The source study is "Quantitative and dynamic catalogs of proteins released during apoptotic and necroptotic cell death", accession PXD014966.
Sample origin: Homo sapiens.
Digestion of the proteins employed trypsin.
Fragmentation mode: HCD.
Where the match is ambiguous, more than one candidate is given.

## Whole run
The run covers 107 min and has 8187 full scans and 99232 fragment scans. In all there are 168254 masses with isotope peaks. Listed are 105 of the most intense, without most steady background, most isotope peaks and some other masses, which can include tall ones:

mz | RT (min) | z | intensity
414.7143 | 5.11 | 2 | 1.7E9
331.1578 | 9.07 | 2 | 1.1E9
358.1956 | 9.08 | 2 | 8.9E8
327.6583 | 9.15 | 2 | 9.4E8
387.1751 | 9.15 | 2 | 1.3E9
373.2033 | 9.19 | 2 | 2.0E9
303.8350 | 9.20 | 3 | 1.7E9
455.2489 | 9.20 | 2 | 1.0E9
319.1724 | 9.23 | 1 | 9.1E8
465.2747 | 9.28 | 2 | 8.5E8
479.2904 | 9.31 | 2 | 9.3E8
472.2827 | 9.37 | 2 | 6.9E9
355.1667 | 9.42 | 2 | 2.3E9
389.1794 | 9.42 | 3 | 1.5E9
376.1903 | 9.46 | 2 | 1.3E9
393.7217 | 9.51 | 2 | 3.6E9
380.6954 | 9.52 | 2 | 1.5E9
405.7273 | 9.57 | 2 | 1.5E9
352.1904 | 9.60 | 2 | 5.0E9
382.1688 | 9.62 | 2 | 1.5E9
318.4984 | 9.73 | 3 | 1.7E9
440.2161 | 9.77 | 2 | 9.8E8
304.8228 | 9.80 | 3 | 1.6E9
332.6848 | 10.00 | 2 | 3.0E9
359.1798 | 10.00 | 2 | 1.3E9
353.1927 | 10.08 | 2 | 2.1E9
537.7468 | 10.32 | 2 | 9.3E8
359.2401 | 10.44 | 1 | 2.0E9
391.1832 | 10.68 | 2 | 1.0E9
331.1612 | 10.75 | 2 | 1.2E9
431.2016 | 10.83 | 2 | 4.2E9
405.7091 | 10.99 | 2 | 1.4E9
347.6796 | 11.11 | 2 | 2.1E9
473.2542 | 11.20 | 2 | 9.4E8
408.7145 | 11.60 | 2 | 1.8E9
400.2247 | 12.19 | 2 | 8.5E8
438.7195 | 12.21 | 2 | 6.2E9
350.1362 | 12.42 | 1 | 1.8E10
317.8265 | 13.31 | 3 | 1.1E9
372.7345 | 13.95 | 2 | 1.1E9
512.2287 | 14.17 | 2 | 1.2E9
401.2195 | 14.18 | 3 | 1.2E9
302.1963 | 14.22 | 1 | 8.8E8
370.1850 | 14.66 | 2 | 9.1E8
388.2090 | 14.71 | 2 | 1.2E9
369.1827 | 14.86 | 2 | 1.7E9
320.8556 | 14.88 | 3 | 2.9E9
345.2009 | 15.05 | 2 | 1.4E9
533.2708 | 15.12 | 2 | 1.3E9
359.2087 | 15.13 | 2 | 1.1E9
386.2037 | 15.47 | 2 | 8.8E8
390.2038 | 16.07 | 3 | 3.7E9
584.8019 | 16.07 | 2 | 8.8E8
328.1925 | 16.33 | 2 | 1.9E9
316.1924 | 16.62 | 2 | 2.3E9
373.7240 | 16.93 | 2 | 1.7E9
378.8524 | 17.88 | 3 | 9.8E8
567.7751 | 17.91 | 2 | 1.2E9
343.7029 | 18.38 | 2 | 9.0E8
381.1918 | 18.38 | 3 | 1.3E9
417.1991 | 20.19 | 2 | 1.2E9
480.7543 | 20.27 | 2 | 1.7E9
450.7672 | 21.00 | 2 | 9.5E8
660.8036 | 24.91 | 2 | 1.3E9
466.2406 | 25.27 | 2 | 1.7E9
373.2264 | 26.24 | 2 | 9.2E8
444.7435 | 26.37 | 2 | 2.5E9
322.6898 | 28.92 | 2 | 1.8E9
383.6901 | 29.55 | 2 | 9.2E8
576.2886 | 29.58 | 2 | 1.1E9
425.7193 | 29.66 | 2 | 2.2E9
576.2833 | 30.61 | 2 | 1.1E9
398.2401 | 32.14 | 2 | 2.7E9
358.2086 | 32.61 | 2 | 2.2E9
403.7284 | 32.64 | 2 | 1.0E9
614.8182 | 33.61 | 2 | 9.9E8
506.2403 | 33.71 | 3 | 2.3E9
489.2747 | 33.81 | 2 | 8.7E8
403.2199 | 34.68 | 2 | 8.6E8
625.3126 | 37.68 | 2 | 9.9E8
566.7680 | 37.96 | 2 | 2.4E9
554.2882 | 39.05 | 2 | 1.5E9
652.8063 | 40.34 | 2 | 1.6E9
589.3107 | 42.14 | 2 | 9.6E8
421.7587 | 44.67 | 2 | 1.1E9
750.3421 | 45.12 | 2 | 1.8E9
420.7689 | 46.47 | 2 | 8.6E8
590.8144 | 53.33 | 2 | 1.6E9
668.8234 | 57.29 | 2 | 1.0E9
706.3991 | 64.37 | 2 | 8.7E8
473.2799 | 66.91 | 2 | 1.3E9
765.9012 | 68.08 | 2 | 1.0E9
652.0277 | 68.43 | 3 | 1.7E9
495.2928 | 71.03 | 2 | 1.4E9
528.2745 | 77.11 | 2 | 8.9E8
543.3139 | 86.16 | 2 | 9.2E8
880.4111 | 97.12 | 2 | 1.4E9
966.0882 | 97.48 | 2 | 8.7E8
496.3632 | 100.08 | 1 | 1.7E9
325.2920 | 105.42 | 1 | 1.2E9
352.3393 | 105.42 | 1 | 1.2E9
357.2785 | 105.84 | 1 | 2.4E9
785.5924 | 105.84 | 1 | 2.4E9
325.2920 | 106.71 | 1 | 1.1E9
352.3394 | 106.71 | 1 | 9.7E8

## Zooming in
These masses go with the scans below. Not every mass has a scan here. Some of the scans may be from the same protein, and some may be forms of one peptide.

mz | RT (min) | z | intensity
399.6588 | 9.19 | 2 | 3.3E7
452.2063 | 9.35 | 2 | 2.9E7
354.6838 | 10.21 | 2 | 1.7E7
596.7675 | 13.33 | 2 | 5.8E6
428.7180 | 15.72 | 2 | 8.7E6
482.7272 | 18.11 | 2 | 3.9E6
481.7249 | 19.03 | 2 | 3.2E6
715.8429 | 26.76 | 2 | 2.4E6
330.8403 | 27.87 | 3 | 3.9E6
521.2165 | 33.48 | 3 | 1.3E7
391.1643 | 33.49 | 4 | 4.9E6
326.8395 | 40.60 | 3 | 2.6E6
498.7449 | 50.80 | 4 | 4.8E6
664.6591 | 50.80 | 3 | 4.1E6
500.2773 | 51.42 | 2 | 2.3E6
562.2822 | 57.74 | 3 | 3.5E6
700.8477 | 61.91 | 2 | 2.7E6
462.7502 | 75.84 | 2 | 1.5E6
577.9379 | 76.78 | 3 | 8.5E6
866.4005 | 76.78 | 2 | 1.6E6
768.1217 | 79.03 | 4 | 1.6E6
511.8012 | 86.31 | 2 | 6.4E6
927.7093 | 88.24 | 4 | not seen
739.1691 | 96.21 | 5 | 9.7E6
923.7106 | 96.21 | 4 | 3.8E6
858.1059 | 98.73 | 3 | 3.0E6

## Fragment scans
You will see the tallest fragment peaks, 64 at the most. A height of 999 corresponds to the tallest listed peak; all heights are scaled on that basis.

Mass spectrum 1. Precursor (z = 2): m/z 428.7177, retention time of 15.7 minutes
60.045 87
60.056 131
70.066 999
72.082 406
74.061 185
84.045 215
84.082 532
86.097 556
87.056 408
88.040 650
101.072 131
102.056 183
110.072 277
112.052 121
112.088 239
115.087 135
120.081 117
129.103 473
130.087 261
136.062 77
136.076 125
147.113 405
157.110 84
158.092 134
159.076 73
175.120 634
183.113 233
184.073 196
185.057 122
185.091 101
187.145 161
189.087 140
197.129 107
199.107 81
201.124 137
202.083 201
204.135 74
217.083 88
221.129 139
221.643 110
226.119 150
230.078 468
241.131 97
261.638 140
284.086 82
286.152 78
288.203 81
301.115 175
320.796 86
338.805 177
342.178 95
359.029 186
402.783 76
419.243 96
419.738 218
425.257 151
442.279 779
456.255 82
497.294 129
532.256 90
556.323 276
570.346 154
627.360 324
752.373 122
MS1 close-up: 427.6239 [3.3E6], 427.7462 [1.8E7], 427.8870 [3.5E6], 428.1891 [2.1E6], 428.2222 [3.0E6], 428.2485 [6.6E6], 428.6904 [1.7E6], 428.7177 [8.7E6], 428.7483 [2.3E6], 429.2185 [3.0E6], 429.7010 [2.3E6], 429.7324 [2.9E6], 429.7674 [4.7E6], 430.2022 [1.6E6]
Likeliest peptide: NDANPGIR
Chance of being right: 99%
Fragment annotation:
* 70.07 = Imm-P
* 86.10 = Imm-L/I
* 87.06 = a1
* 88.04 = Imm-D
* 112.09 = Imm-R-NH3
* 157.11 = y1-H2O
* 158.09 = y1-NH3
* 175.12 = y1
* 202.08 = a2
* 221.64 = y4 2+
* 230.08 = b2
* 284.09 = b3-NH3
* 288.20 = y2
* 301.12 = b3
* 425.26 = y4-NH3
* 442.28 = y4
* 556.32 = y5
* 627.36 = y6

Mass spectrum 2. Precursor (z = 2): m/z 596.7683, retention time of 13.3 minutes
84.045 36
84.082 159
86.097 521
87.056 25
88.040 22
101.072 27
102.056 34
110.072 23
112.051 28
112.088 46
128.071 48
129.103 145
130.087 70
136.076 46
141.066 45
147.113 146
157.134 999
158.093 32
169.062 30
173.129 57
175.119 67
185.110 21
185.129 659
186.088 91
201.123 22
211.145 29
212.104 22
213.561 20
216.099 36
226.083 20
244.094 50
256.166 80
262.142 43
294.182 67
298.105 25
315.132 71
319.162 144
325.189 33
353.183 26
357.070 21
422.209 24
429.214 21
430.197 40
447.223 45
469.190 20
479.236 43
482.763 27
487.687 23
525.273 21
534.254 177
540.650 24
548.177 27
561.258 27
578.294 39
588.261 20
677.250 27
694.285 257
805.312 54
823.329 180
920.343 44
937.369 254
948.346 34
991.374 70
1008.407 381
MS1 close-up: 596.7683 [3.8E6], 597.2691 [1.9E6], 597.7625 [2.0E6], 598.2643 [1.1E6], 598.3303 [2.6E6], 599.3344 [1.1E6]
Likeliest peptide: ALANEC[+57.0215]SQGDK
Chance of being right: 99%
Fragment annotation:
* 84.05 = Imm-E-H2O
* 84.08 = Imm-K-NH3
* 86.10 = Imm-L/I
* 87.06 = Imm-N
* 88.04 = Imm-D
* 101.07 = Imm-Q
* 102.06 = Imm-E
* 129.10 = y1-H2O
* 130.09 = y1-NH3
* 147.11 = y1
* 157.13 = a2
* 158.09 = internal-AN-CO
* 185.13 = b2
* 186.09 = internal-AN
* 216.10 = internal-SQ
* 226.08 = internal-NE-H2O
* 244.09 = internal-NE
* 256.17 = b3
* 262.14 = y2
* 315.13 = internal-ANE
* 319.16 = y3
* 353.18 = b4-NH3
* 429.21 = y4-H2O
* 430.20 = y4-NH3
* 447.22 = y4
* 469.19 = y8 2+
* 534.25 = y5
* 588.26 = prec-NH3 2+
* 694.29 = y6
* 805.31 = y7-H2O
* 823.33 = y7
* 920.34 = y8-NH3
* 937.37 = y8
* 991.37 = y9-NH3
* 1008.41 = y9

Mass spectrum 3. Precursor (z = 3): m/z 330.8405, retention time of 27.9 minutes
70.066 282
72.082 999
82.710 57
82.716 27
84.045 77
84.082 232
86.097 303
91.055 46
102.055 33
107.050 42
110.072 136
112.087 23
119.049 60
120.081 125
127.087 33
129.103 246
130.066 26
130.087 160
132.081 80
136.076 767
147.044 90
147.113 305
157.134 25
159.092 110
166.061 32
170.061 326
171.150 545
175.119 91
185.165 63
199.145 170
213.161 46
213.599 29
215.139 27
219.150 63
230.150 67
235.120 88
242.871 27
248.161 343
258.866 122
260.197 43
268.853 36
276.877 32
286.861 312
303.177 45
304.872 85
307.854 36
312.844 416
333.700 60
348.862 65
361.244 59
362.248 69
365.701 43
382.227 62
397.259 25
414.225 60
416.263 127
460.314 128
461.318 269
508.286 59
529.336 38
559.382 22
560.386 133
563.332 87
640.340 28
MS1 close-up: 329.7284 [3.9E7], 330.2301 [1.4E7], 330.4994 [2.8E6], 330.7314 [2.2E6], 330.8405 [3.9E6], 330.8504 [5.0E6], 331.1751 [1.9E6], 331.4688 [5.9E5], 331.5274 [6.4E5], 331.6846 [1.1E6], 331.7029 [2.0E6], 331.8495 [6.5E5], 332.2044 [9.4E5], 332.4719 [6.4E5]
Likeliest peptide: YPHM[+15.9949]LSVK
Chance of being right: 65%
Fragment annotation:
* 70.07 = Imm-P
* 72.08 = Imm-V
* 84.08 = Imm-K-NH3
* 86.10 = Imm-L/I
* 110.07 = Imm-H
* 129.10 = y1-H2O
* 130.09 = y1-NH3
* 136.08 = Imm-Y
* 147.11 = y1
* 215.14 = y4-NH3 2+
* 333.70 = y6-CH4SO 2+
* 365.70 = y6 2+
* 382.23 = y7-CH4SO 2+
* 414.23 = y7 2+
* 529.34 = y5-CH4SO

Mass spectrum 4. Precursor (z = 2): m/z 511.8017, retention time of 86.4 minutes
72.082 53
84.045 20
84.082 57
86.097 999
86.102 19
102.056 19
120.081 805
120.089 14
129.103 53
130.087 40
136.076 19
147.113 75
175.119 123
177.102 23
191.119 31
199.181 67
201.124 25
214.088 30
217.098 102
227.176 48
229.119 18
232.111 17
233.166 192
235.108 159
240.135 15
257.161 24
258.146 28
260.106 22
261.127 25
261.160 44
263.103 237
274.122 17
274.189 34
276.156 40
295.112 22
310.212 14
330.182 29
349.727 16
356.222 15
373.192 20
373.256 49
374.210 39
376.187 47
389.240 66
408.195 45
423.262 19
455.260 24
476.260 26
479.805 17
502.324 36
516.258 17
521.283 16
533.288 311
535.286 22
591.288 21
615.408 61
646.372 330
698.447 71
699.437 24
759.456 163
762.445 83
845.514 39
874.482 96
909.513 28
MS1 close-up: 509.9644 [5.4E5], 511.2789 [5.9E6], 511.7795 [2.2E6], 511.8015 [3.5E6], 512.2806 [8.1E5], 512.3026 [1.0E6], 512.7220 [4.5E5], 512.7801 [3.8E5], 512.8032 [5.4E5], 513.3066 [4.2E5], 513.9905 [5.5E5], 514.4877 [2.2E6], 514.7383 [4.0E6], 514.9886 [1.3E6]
Likeliest peptide: LFM[+15.9949]LLLEK
Chance of being right: 99%
Fragment annotation:
* 84.05 = Imm-E-H2O
* 84.08 = Imm-K-NH3
* 86.10 = Imm-L/I
* 102.06 = Imm-E
* 120.08 = Imm-F
* 129.10 = y1-H2O
* 130.09 = y1-NH3
* 147.11 = y1
* 199.18 = internal-LL-CO
* 227.18 = internal-LL
* 233.17 = a2
* 258.15 = y2-H2O
* 261.13 = internal-M[+15.9949]L
* 261.16 = b2
* 276.16 = y2
* 295.11 = internal-FM[+15.9949]
* 374.21 = internal-M[+15.9949]LL
* 389.24 = y3
* 408.20 = b3
* 423.26 = y7-CH4SO 2+
* 455.26 = y7 2+
* 479.81 = prec-CH4SO 2+
* 502.32 = y4
* 521.28 = b4
* 615.41 = y5
* 698.45 = y6-CH4SO
* 762.45 = y6
* 845.51 = y7-CH4SO
* 909.51 = y7

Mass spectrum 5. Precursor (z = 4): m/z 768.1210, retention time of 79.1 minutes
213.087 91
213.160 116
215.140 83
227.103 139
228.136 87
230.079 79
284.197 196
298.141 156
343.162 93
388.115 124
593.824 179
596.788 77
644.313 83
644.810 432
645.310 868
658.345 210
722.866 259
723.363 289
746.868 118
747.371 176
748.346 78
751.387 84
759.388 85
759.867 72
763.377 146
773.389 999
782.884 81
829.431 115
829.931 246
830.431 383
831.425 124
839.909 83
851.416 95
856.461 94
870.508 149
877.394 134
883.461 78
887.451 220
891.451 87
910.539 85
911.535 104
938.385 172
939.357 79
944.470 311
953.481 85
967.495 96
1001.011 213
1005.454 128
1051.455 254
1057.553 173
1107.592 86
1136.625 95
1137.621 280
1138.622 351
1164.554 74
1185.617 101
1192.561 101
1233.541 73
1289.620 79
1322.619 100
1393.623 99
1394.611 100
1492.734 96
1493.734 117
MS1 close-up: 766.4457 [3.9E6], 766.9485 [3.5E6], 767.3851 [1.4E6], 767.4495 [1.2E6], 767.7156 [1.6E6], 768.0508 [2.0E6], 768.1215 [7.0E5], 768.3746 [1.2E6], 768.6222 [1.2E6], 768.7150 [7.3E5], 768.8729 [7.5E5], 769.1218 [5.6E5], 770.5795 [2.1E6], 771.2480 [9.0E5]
Likeliest peptide: EEM[+15.9949]QDAHVILNDITEEC[+57.0215]RPPSSLITR
Chance of being right: 90%
Fragment annotation:
* 343.16 = internal-LND
* 388.12 = b3-H2O
* 593.82 = y10 2+
* 658.35 = y11 2+
* 722.87 = y12 2+
* 723.36 = y12 2+ 13C
* 773.39 = y13 2+
* 829.93 = y14 2+
* 830.43 = y14 2+ 13C
* 870.51 = y8
* 887.45 = y15 2+
* 939.36 = b8-NH3
* 944.47 = y16 2+
* 1001.01 = y17 2+
* 1051.46 = b9-H2O
* 1057.55 = y18 2+

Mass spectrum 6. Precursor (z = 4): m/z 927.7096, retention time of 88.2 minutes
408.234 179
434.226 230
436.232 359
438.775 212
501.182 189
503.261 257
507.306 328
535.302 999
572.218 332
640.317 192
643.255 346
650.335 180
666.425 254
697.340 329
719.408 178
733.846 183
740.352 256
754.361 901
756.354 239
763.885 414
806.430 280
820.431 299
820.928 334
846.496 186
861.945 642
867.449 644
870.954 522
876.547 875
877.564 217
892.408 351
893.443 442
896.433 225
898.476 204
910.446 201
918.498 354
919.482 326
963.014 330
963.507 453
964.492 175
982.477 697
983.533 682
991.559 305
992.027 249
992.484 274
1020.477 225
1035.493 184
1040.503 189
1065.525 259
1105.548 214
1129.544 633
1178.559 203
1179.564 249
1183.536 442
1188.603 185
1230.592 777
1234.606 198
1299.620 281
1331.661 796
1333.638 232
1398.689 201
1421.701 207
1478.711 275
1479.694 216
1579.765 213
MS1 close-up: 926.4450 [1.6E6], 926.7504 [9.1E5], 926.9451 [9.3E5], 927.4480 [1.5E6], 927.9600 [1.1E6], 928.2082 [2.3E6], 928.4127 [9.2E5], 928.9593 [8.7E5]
Likeliest peptide: LGQHVPTLHPTSEELTIAGM[+15.9949]TFTTFDLGGHEQAR
Chance of being right: 99%
Fragment annotation:
* 408.23 = a4
* 434.23 = y8 2+
* 436.23 = b4
* 503.26 = y4
* 507.31 = a5
* 535.30 = b5
* 640.32 = y5
* 697.34 = y6
* 754.36 = y7
* 763.89 = b14 2+
* 820.43 = b15 2+
* 820.93 = b15 2+ 13C
* 846.50 = b8
* 861.95 = b16-H2O 2+
* 867.45 = y8
* 870.95 = b16 2+
* 892.41 = y16 2+
* 918.50 = b17-H2O 2+
* 963.01 = b18 2+
* 982.48 = y9
* 983.53 = b9
* 992.48 = y27 3+
* 1129.54 = y10
* 1230.59 = y11
* 1478.71 = y13
* 1479.69 = y27-NH3 2+
* 1579.77 = y14

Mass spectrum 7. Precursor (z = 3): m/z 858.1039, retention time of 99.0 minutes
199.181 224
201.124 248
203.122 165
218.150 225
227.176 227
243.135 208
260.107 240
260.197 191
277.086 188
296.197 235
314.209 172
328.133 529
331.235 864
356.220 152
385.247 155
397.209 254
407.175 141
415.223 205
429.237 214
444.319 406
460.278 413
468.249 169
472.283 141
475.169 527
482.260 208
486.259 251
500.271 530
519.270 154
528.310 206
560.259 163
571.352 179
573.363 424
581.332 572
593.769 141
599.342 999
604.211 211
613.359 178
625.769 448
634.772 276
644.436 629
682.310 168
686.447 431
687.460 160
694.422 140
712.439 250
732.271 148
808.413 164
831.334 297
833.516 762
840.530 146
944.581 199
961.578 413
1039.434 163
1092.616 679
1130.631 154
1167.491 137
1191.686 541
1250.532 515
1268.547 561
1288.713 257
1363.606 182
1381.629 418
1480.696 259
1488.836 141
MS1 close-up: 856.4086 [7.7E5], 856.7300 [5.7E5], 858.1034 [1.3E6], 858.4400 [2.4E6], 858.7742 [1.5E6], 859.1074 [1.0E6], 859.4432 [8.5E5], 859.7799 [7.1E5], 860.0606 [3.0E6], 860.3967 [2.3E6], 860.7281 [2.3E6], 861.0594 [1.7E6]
Likeliest peptide: C[+39.9949]ALM[+15.9949]EQVAHQTIVMQFILELAK
Chance of being right: 70%
Fragment annotation:
* 199.18 = internal-IL-CO
* 201.12 = y2-NH3
* 218.15 = y2
* 227.18 = internal-IL
* 243.14 = internal-LE
* 260.11 = internal-MQ
* 277.09 = internal-M[+15.9949]E
* 314.21 = y3-NH3
* 328.13 = b3
* 331.24 = y3
* 356.22 = internal-ILE
* 407.18 = internal-MQF
* 460.28 = y4
* 472.28 = y8-H2O 2+
* 475.17 = b4
* 573.36 = y5
* 604.21 = b5
* 625.77 = b11-H2O 2+
* 634.77 = b11 2+
* 682.31 = b12-H2O 2+
* 686.45 = y6
* 732.27 = b6
* 831.33 = b7
* 833.52 = y7
* 961.58 = y8
* 1039.43 = b9
* 1092.62 = y9
* 1167.49 = b10
* 1191.69 = y10
* 1250.53 = b11-H2O
* 1268.55 = b11
* 1363.61 = b12-H2O
* 1381.63 = b12
* 1480.70 = b13

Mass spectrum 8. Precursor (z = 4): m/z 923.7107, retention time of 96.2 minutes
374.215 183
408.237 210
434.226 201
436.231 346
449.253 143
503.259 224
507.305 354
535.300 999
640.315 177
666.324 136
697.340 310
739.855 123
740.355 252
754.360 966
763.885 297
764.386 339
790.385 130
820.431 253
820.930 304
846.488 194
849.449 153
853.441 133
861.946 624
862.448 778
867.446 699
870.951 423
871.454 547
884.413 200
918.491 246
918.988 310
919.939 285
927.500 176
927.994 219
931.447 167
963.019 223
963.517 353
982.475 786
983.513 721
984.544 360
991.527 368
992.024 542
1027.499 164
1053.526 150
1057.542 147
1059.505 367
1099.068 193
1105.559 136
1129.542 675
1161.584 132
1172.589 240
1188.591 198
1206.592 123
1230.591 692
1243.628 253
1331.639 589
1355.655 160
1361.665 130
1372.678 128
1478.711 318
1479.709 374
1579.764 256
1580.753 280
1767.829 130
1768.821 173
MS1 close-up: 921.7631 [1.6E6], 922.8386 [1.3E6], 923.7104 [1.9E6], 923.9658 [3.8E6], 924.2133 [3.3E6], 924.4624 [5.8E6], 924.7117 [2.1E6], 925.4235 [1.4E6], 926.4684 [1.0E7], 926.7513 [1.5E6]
Relative to scan 6, this peptide measures about 16.00 Da lighter. The peaks in common include that scan's y7, y8, y8 2+, y9, y10, y11, y13 and y14. Moved by the same mass, divided by the ion's charge: that scan's y16 2+ to 884.41.
Likeliest peptide: LGQHVPTLHPTSEELTIAGMTFTTFDLGGHEQAR
Chance of being right: 99%
Fragment annotation:
* 374.22 = y3
* 408.24 = a4
* 434.23 = y8 2+
* 436.23 = b4
* 449.25 = internal-PTLH
* 503.26 = y4
* 507.31 = a5
* 535.30 = b5
* 640.32 = y5
* 666.32 = y12 2+
* 697.34 = y6
* 739.86 = y13 2+
* 754.36 = y7
* 763.89 = b14 2+
* 764.39 = b14 2+ 13C
* 790.39 = y14 2+
* 820.43 = b15 2+
* 820.93 = b15 2+ 13C
* 846.49 = b8
* 861.95 = b16-H2O 2+
* 862.45 = b16-NH3 2+
* 867.45 = y8
* 870.95 = b16 2+
* 871.45 = b16 2+ 13C
* 884.41 = y16 2+
* 918.49 = b17-H2O 2+
* 918.99 = b17-NH3 2+
* 919.94 = y17 2+
* 927.50 = b17 2+
* 927.99 = b17 2+ 13C
* 963.02 = b18 2+
* 963.52 = b18 2+ 13C
* 982.48 = y9
* 991.53 = b19 2+
* 992.02 = b19 2+ 13C
* 1099.07 = b21-NH3 2+
* 1129.54 = y10
* 1172.59 = b22-NH3 2+
* 1230.59 = y11
* 1331.64 = y12
* 1478.71 = y13
* 1479.71 = y13 13C
* 1579.76 = y14
* 1580.75 = y14 13C
* 1767.83 = y16
* 1768.82 = y16 13C

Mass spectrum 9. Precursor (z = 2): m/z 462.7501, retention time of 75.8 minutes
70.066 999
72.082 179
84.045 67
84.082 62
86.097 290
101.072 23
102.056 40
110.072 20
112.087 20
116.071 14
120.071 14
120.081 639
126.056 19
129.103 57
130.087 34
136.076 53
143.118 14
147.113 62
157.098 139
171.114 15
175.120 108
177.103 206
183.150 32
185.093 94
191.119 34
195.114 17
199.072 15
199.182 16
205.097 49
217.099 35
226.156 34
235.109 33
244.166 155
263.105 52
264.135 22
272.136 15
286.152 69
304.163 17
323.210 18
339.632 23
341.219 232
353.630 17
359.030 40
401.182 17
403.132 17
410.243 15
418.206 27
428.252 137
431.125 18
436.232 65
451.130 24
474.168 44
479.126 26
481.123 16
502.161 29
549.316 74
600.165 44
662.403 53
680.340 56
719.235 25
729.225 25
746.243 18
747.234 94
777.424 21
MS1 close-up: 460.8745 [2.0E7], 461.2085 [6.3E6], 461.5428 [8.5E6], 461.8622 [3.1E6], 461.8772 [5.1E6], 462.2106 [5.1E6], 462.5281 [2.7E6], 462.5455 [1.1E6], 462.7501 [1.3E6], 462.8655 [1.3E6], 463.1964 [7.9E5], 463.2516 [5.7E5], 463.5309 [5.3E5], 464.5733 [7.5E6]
Likeliest peptide: FDILFNR
Chance of being right: 99%
Fragment annotation:
* 86.10 = Imm-L/I
* 112.09 = Imm-R-NH3
* 120.08 = Imm-F
* 175.12 = y1
* 235.11 = a2
* 263.11 = b2
* 272.14 = y2-NH3
* 436.23 = y3
* 549.32 = y4
* 662.40 = y5
* 777.42 = y6

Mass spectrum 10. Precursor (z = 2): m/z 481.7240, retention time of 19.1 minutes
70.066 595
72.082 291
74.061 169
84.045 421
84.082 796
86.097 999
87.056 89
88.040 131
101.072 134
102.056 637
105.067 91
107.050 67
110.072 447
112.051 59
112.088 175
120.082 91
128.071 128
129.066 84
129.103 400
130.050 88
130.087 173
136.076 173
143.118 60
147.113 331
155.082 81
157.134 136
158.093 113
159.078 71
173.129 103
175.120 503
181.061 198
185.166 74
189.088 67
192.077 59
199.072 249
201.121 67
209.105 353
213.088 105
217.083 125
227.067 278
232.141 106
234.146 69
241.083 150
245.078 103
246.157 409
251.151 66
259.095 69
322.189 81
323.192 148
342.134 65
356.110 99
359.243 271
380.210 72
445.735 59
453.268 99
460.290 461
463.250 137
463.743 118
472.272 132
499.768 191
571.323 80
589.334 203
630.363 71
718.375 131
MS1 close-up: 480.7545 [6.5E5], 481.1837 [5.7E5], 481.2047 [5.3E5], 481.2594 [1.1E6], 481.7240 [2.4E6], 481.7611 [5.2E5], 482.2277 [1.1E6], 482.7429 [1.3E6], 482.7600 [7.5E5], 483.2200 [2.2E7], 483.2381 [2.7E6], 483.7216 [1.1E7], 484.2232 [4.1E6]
Likeliest peptide: EDEETLAR
Chance of being right: 99%
Fragment annotation:
* 74.06 = Imm-T
* 84.05 = Imm-E-H2O
* 86.10 = Imm-L/I
* 88.04 = Imm-D
* 102.06 = a1
* 112.09 = Imm-R-NH3
* 158.09 = y1-NH3
* 175.12 = y1
* 217.08 = a2
* 227.07 = b2-H2O
* 245.08 = b2
* 246.16 = y2
* 356.11 = b3-H2O
* 359.24 = y3
* 460.29 = y4
* 571.32 = y5-H2O
* 589.33 = y5
* 718.38 = y6

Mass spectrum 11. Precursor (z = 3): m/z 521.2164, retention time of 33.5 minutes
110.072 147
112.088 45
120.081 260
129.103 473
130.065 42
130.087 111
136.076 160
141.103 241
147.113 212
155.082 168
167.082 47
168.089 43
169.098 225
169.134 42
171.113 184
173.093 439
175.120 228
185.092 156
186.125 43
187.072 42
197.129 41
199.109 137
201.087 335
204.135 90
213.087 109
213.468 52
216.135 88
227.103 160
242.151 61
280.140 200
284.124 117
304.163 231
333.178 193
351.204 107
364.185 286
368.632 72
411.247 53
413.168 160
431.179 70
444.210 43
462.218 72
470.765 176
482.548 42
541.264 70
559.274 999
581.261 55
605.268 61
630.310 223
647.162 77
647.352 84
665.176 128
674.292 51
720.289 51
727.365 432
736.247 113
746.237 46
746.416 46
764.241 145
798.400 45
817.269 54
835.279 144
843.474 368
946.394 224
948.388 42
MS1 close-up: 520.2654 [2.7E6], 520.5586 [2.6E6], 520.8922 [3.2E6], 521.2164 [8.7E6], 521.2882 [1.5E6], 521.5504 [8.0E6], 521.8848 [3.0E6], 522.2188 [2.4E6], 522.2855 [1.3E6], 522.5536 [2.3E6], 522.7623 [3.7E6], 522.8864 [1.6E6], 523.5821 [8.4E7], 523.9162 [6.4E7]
Likeliest peptide: AEAGPEGVAPAPEGEK + an iron(III) ion in place of three protons (+52.911 Da) (site open)
Chance of being right: 90%
Fragment annotation:
* 129.10 = y1-H2O
* 130.09 = y1-NH3
* 147.11 = y1
* 280.14 = y5 2+
* 284.12 = internal-GPE
* 333.18 = y3
* 364.19 = y7 2+
* 413.17 = internal-PEGE
* 444.21 = y4-H2O
* 462.22 = y4
* 541.26 = y5-H2O
* 559.27 = y5
* 581.26 = internal-PAPEGE
* 630.31 = y6
* 647.16 = b7-H2O
* 665.18 = b7
* 727.37 = y7
* 736.25 = a8
* 746.24 = b8-H2O
* 764.24 = b8
* 798.40 = y8
* 817.27 = b9-H2O
* 835.28 = b9

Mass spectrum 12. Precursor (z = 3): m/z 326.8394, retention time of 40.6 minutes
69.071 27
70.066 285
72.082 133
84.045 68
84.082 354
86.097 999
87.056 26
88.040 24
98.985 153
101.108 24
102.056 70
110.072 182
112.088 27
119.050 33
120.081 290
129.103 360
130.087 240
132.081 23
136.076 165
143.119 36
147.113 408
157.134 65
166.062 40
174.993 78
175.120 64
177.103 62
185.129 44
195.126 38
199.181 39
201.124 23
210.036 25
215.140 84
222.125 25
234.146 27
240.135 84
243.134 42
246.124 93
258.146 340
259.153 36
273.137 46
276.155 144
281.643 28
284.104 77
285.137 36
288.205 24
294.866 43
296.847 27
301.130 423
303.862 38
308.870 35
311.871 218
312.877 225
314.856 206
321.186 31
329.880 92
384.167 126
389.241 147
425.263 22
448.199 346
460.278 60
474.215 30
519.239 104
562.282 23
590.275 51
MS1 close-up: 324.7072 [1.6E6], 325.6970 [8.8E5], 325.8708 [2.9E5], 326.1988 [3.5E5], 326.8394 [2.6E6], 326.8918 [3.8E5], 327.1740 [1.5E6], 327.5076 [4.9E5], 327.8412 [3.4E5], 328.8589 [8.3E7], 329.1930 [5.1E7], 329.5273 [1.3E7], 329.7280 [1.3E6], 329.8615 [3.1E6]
Likeliest peptide: YHFAALEK
Chance of being right: 99%
Fragment annotation:
* 84.05 = Imm-E-H2O
* 84.08 = Imm-K-NH3
* 86.10 = Imm-L/I
* 101.11 = Imm-K
* 102.06 = Imm-E
* 110.07 = Imm-H
* 120.08 = Imm-F
* 129.10 = y1-H2O
* 130.09 = y1-NH3
* 136.08 = Imm-Y
* 147.11 = y1
* 157.13 = internal-AL-CO
* 185.13 = internal-AL
* 195.13 = y3 2+
* 215.14 = internal-LE-CO
* 243.13 = internal-LE
* 258.15 = y2-H2O
* 273.14 = a2
* 276.16 = y2
* 285.14 = internal-HF
* 301.13 = b2
* 389.24 = y3
* 448.20 = b3
* 460.28 = y4
* 519.24 = b4
* 562.28 = a5
* 590.28 = b5

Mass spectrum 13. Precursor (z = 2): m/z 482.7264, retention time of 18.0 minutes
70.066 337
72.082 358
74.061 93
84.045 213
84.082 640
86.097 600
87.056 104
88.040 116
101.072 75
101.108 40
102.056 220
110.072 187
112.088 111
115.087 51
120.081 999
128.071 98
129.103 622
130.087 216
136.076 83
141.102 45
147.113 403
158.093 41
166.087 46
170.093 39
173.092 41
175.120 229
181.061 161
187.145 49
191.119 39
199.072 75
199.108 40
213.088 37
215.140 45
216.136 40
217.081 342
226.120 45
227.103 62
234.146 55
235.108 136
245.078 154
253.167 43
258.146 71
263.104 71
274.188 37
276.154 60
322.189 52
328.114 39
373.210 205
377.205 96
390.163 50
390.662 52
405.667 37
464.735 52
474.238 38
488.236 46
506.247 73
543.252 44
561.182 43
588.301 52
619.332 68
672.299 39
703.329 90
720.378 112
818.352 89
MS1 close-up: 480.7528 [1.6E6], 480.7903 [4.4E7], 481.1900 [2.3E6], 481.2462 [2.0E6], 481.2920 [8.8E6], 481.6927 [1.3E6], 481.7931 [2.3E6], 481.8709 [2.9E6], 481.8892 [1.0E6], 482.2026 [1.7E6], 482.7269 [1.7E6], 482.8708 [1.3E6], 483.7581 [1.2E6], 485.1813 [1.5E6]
Likeliest peptide: DETLETEK
Chance of being right: 99%
Fragment annotation:
* 74.06 = Imm-T
* 84.05 = Imm-E-H2O
* 84.08 = Imm-K-NH3
* 86.10 = Imm-L/I
* 88.04 = a1
* 101.11 = Imm-K
* 102.06 = Imm-E
* 129.10 = y1-H2O
* 130.09 = y1-NH3
* 147.11 = y1
* 217.08 = a2
* 245.08 = b2
* 258.15 = y2-H2O
* 276.15 = y2
* 328.11 = b3-H2O
* 377.21 = y3
* 488.24 = y4-H2O
* 506.25 = y4
* 619.33 = y5
* 720.38 = y6
* 818.35 = b7

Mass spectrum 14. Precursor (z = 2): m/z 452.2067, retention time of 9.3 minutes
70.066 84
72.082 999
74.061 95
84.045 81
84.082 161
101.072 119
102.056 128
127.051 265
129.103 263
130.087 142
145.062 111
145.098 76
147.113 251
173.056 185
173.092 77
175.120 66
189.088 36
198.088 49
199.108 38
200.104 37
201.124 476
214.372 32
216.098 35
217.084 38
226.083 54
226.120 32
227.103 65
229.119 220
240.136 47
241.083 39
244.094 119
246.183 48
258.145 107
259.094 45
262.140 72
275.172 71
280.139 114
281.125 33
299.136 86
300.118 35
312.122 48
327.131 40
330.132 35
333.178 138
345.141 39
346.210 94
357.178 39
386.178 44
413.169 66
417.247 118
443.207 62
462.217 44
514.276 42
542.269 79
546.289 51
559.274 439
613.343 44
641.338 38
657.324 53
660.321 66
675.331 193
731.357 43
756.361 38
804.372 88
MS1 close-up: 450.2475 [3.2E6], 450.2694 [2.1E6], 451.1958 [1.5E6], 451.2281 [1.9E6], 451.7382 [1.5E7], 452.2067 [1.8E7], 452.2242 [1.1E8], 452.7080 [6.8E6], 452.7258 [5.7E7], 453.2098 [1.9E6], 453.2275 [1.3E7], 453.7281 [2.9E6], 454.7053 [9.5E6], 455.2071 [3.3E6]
Likeliest peptide: GDATPEGEK
Chance of being right: 99%
Fragment annotation:
* 70.07 = Imm-P
* 74.06 = Imm-T
* 84.05 = Imm-E-H2O
* 84.08 = Imm-K-NH3
* 102.06 = Imm-E
* 129.10 = y1-H2O
* 130.09 = y1-NH3
* 145.06 = a2
* 147.11 = y1
* 173.06 = b2
* 216.10 = a3
* 226.08 = b3-H2O
* 244.09 = b3
* 258.15 = y2-H2O
* 280.14 = y5 2+
* 327.13 = b4-H2O
* 333.18 = y3
* 345.14 = b4
* 357.18 = y7-H2O 2+
* 413.17 = internal-PEGE
* 443.21 = prec-H2O 2+
* 462.22 = y4
* 559.27 = y5
* 660.32 = y6
* 731.36 = y7
Likely interfering peptide: VEEEAAQK/2 at m/z 452.22, with b2 229.12, y2 275.17, y3 346.21, y4 417.25, y5 546.29, y6 675.33, y7 804.37

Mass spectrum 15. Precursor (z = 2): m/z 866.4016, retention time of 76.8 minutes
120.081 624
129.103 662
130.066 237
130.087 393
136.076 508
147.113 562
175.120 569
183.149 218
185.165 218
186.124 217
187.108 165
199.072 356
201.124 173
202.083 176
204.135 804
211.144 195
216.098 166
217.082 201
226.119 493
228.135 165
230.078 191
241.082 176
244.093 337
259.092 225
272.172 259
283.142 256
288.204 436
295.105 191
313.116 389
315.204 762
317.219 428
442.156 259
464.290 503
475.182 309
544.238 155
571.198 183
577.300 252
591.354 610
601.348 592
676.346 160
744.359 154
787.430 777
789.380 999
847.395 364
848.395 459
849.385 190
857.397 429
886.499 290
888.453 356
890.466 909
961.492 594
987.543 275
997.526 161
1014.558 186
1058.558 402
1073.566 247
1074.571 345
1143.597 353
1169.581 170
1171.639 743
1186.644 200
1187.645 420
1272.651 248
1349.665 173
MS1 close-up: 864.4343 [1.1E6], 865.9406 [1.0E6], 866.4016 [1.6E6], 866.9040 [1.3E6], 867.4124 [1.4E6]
Likeliest peptide: ESNEEEQVWHFLGK
Chance of being right: 99%
Fragment annotation:
* 120.08 = Imm-F
* 129.10 = y1-H2O
* 130.09 = y1-NH3
* 147.11 = y1
* 186.12 = y2-H2O
* 187.11 = y2-NH3
* 199.07 = b2-H2O
* 204.14 = y2
* 217.08 = b2
* 313.12 = b3-H2O
* 317.22 = y3
* 442.16 = b4-H2O
* 464.29 = y4
* 571.20 = b5-H2O
* 601.35 = y5
* 787.43 = y6
* 857.40 = prec-H2O 2+
* 886.50 = y7
* 997.53 = y8-NH3
* 1014.56 = y8
* 1143.60 = y9
* 1272.65 = y10
Likely interfering peptide: VGPQYQAVVPDFDPAK/2 at m/z 865.94, with y3 315.20, y5 577.30, y7 789.38, y8 888.45, y10 1058.56

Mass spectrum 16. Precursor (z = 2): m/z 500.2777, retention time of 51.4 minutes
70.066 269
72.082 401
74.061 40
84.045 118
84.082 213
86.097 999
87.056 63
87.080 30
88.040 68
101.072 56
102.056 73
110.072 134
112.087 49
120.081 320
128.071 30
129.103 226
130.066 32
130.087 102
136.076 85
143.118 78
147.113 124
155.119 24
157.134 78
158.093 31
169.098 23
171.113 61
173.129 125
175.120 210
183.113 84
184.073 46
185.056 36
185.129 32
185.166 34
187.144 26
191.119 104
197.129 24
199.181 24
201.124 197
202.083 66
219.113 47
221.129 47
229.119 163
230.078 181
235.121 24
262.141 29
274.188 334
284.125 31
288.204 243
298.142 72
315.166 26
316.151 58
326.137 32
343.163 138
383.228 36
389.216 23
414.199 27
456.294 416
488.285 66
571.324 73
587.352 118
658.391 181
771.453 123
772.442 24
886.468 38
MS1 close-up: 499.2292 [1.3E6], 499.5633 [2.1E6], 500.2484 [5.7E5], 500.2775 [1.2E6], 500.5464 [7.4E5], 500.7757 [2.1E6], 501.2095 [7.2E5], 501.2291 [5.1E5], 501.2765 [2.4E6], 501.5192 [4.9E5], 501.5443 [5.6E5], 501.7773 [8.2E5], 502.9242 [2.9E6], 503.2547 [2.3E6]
Likeliest peptide: LDSIDPALR
Chance of being right: 99%
Fragment annotation:
* 70.07 = Imm-P
* 86.10 = Imm-L/I
* 88.04 = Imm-D
* 112.09 = Imm-R-NH3
* 158.09 = y1-NH3
* 175.12 = y1
* 201.12 = a2
* 229.12 = b2
* 284.13 = internal-DPA
* 288.20 = y2
* 298.14 = b3-H2O
* 316.15 = b3
* 456.29 = y4
* 571.32 = y5
* 886.47 = y8
Likely interfering peptide: NDLAVVDVR/2 at m/z 500.77, with b2 230.08, y2 274.19, b3 343.16, y3 389.22, b4 414.20, y4 488.29, y5 587.35, y6 658.39

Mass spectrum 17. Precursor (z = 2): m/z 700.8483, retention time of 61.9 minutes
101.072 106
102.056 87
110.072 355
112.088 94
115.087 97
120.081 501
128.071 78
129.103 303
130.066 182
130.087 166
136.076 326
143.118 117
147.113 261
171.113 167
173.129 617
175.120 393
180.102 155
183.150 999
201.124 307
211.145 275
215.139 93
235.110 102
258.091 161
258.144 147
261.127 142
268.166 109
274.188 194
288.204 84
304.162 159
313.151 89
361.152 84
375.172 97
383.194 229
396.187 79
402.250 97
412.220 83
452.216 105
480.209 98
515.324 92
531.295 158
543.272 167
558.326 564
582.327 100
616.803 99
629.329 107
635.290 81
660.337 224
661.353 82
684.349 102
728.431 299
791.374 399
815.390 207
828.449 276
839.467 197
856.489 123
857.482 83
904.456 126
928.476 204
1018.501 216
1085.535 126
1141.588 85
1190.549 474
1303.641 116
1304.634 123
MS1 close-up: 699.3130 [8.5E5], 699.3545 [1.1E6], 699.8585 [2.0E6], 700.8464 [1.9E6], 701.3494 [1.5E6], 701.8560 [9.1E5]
Likeliest peptide: PLGDNLMEENIR
Chance of being right: 99%
Fragment annotation:
* 102.06 = Imm-E
* 112.09 = Imm-R-NH3
* 175.12 = y1
* 183.15 = a2
* 211.15 = b2
* 268.17 = b3
* 288.20 = y2
* 383.19 = b4
* 396.19 = y6 2+
* 402.25 = y3
* 480.21 = b5-NH3
* 531.30 = y4
* 660.34 = y5
* 791.37 = y6
* 904.46 = y7
* 1018.50 = y8
* 1190.55 = y10
* 1303.64 = y11
* 1304.63 = y11 13C

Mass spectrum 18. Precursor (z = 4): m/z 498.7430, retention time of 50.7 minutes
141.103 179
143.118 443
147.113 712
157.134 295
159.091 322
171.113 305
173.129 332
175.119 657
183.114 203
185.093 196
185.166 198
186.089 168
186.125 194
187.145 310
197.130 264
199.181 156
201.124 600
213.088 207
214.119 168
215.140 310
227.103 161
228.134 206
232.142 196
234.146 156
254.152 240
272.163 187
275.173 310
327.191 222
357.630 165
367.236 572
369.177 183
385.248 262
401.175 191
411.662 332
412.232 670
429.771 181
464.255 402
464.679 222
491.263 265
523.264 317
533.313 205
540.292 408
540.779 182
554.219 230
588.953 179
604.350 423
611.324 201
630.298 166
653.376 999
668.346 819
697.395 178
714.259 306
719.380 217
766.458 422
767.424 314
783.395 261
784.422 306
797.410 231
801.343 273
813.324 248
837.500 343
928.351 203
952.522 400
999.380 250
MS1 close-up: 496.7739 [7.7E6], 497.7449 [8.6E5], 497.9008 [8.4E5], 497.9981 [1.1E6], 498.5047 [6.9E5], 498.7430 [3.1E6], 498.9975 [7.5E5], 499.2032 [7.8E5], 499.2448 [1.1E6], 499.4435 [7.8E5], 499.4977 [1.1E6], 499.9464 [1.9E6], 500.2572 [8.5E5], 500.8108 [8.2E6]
Likeliest peptide: GAVTGHEEC[+57.0215]VDALLQHGAK
Chance of being right: 90%
Fragment annotation:
* 147.11 = y1
* 201.12 = y2-NH3
* 228.13 = b3
* 254.15 = internal-AVT-H2O
* 272.16 = internal-AVT
* 275.17 = y3
* 327.19 = y6 2+
* 412.23 = y4
* 523.26 = b6
* 540.29 = y5
* 588.95 = y16 3+
* 653.38 = y6
* 766.46 = y7
* 837.50 = y8
* 952.52 = y9

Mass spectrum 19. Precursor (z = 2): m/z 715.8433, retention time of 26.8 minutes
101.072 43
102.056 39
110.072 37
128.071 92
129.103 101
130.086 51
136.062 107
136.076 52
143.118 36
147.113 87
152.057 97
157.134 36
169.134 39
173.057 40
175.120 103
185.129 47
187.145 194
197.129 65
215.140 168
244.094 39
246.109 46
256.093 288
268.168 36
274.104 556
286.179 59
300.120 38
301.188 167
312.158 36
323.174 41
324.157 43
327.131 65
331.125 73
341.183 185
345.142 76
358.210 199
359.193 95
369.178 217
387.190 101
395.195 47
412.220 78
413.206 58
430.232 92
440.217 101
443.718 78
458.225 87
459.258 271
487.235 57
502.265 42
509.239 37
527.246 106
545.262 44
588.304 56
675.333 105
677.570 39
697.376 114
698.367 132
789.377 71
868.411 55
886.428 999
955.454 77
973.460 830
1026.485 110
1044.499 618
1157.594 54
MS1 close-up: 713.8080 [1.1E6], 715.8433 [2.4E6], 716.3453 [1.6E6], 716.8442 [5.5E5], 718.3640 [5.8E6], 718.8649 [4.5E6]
Likeliest peptide: GDTLASPNSETGPGK
Chance of being right: 99%
Fragment annotation:
* 102.06 = Imm-E
* 129.10 = y1-H2O
* 130.09 = y1-NH3
* 147.11 = y1
* 157.13 = internal-LA-CO
* 173.06 = b2
* 185.13 = internal-LA
* 187.15 = internal-TL-CO
* 197.13 = internal-TL-H2O
* 215.14 = internal-TL
* 246.11 = a3
* 256.09 = b3-H2O
* 268.17 = internal-TLA-H2O
* 274.10 = b3
* 286.18 = internal-TLA
* 301.19 = y3
* 331.13 = internal-NSE
* 341.18 = y4-NH3
* 358.21 = y4
* 359.19 = a4
* 369.18 = b4-H2O
* 387.19 = b4
* 395.20 = y8 2+
* 430.23 = a5
* 440.22 = b5-H2O
* 443.72 = y9 2+
* 458.23 = b5
* 459.26 = y5
* 487.24 = y10 2+
* 527.25 = b6-H2O
* 545.26 = b6
* 588.30 = y6
* 675.33 = y7
* 789.38 = y8
* 868.41 = y9-H2O
* 886.43 = y9
* 955.45 = y10-H2O
* 973.46 = y10
* 1026.49 = y11-H2O
* 1044.50 = y11
* 1157.59 = y12

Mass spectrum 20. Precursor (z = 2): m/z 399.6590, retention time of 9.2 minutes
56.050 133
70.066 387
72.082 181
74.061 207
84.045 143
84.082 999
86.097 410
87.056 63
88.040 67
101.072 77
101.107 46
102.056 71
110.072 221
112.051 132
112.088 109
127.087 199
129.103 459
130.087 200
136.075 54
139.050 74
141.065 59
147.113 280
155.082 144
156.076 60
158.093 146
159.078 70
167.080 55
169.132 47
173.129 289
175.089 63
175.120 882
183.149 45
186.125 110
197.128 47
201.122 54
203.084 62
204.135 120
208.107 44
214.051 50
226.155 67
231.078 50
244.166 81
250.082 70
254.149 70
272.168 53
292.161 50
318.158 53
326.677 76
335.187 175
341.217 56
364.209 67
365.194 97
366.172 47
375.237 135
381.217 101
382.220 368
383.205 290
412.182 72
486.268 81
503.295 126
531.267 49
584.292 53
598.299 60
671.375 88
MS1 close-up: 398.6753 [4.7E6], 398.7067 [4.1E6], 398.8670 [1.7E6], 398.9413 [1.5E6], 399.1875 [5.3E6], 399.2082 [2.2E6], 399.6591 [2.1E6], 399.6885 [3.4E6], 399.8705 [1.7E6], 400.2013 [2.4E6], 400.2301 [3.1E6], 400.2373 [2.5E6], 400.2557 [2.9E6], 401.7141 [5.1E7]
Likeliest peptide: unknown

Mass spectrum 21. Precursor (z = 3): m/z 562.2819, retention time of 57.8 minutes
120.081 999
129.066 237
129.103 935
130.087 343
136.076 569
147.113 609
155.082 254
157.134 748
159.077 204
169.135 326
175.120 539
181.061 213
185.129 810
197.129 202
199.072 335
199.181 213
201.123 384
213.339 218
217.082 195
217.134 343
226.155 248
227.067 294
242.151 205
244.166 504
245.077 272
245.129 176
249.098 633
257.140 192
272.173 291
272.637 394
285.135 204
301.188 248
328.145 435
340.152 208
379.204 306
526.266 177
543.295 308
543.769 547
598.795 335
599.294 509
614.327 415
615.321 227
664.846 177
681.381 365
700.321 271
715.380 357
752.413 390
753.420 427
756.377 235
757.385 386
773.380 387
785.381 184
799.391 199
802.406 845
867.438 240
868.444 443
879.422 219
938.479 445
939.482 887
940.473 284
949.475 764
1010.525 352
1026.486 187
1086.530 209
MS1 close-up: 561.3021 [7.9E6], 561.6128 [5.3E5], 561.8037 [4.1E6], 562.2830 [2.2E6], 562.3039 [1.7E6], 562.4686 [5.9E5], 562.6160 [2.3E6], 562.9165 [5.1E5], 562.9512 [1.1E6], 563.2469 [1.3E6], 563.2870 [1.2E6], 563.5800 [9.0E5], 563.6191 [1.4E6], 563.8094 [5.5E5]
Likeliest peptide: EDLLQHFSTANQGPK
Chance of being right: 99%
Fragment annotation:
* 120.08 = Imm-F
* 129.10 = y1-H2O
* 130.09 = y1-NH3
* 147.11 = y1
* 217.08 = a2
* 226.16 = y2-H2O
* 227.07 = b2-H2O
* 244.17 = y2
* 245.08 = b2
* 301.19 = y3
* 340.15 = b3-H2O
* 526.27 = y5-NH3
* 543.30 = y5
* 543.77 = y10 2+
* 598.80 = y11-H2O 2+
* 614.33 = y6
* 715.38 = y7
* 785.38 = y8-NH3
* 802.41 = y8
* 949.48 = y9
* 1086.53 = y10

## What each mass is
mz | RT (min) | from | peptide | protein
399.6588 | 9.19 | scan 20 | unlabelled | -
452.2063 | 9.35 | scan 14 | GDATPEGEK | HYOU1
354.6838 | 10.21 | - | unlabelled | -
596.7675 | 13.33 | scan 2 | ALANEC[+57.0215]SQGDK | ATAD2 (or a close relative)
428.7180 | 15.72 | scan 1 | NDANPGIR | ANKRD28
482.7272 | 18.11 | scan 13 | DETLETEK | ACTR1A
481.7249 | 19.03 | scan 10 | EDEETLAR | CWF19L1
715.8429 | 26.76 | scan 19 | GDTLASPNSETGPGK | ARHGAP25
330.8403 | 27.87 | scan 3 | YPHM[+15.9949]LSVK (uncertain) | LSM2, if the peptide is right
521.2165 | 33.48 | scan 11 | AEAGPEGVAPAPEGEK with an iron(III) ion in place of three protons (+52.911 Da) (unlocalised) | HYOU1
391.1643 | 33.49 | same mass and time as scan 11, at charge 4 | AEAGPEGVAPAPEGEK and an iron(III) ion in place of three protons (+52.911 Da), position not fixed by the fragments | HYOU1
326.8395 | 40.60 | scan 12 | YHFAALEK | CWF19L1
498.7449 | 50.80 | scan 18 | GAVTGHEEC[+57.0215]VDALLQHGAK | ANKRD28
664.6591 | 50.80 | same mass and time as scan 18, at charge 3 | GAVTGHEEC[+57.0215]VDALLQHGAK | ANKRD28
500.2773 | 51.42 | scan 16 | LDSIDPALR | ATAD2 (or a close relative)
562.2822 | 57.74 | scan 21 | EDLLQHFSTANQGPK | RBM27
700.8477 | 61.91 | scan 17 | PLGDNLMEENIR | ATL2
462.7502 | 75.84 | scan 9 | FDILFNR | CWF19L1
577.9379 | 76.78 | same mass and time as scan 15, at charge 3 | ESNEEEQVWHFLGK | PPA2
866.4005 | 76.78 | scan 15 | ESNEEEQVWHFLGK | PPA2
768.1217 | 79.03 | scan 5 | EEM[+15.9949]QDAHVILNDITEEC[+57.0215]RPPSSLITR | ILKAP
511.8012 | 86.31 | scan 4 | LFM[+15.9949]LLLEK | DDB1
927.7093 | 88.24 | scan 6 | LGQHVPTLHPTSEELTIAGM[+15.9949]TFTTFDLGGHEQAR | SAR1A
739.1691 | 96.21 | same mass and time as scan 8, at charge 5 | LGQHVPTLHPTSEELTIAGMTFTTFDLGGHEQAR | SAR1A
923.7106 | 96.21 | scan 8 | LGQHVPTLHPTSEELTIAGMTFTTFDLGGHEQAR | SAR1A
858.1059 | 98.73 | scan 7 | C[+39.9949]ALM[+15.9949]EQVAHQTIVMQFILELAK (uncertain) | CDC37, if the peptide is right

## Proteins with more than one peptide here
- Scans 1 and 18: 2 peptides of Serine/threonine-protein phosphatase 6 regulatory ankyrin repeat subunit A (ANKRD28, O15084). These scans cover residues 494-501 and 693-711 of its 1053 residues.
- Scans 2 and 16: 2 peptides of ATPase family AAA domain-containing protein 2 (ATAD2, Q6PL18). These scans cover residues 479-489 and 577-585 of its 1390 residues. Each could also come from a close relative.
- Scans 9, 10 and 12: 3 peptides of CWF19-like protein 1 (CWF19L1, Q69YN2). These scans cover residues 18-24, 192-199 and 516-523 of its 538 residues.
- Scans 11 and 14: 2 peptides of Hypoxia up-regulated protein 1 (HYOU1, Q9Y4L1). These scans cover residues 643-651 and 670-685 of its 999 residues.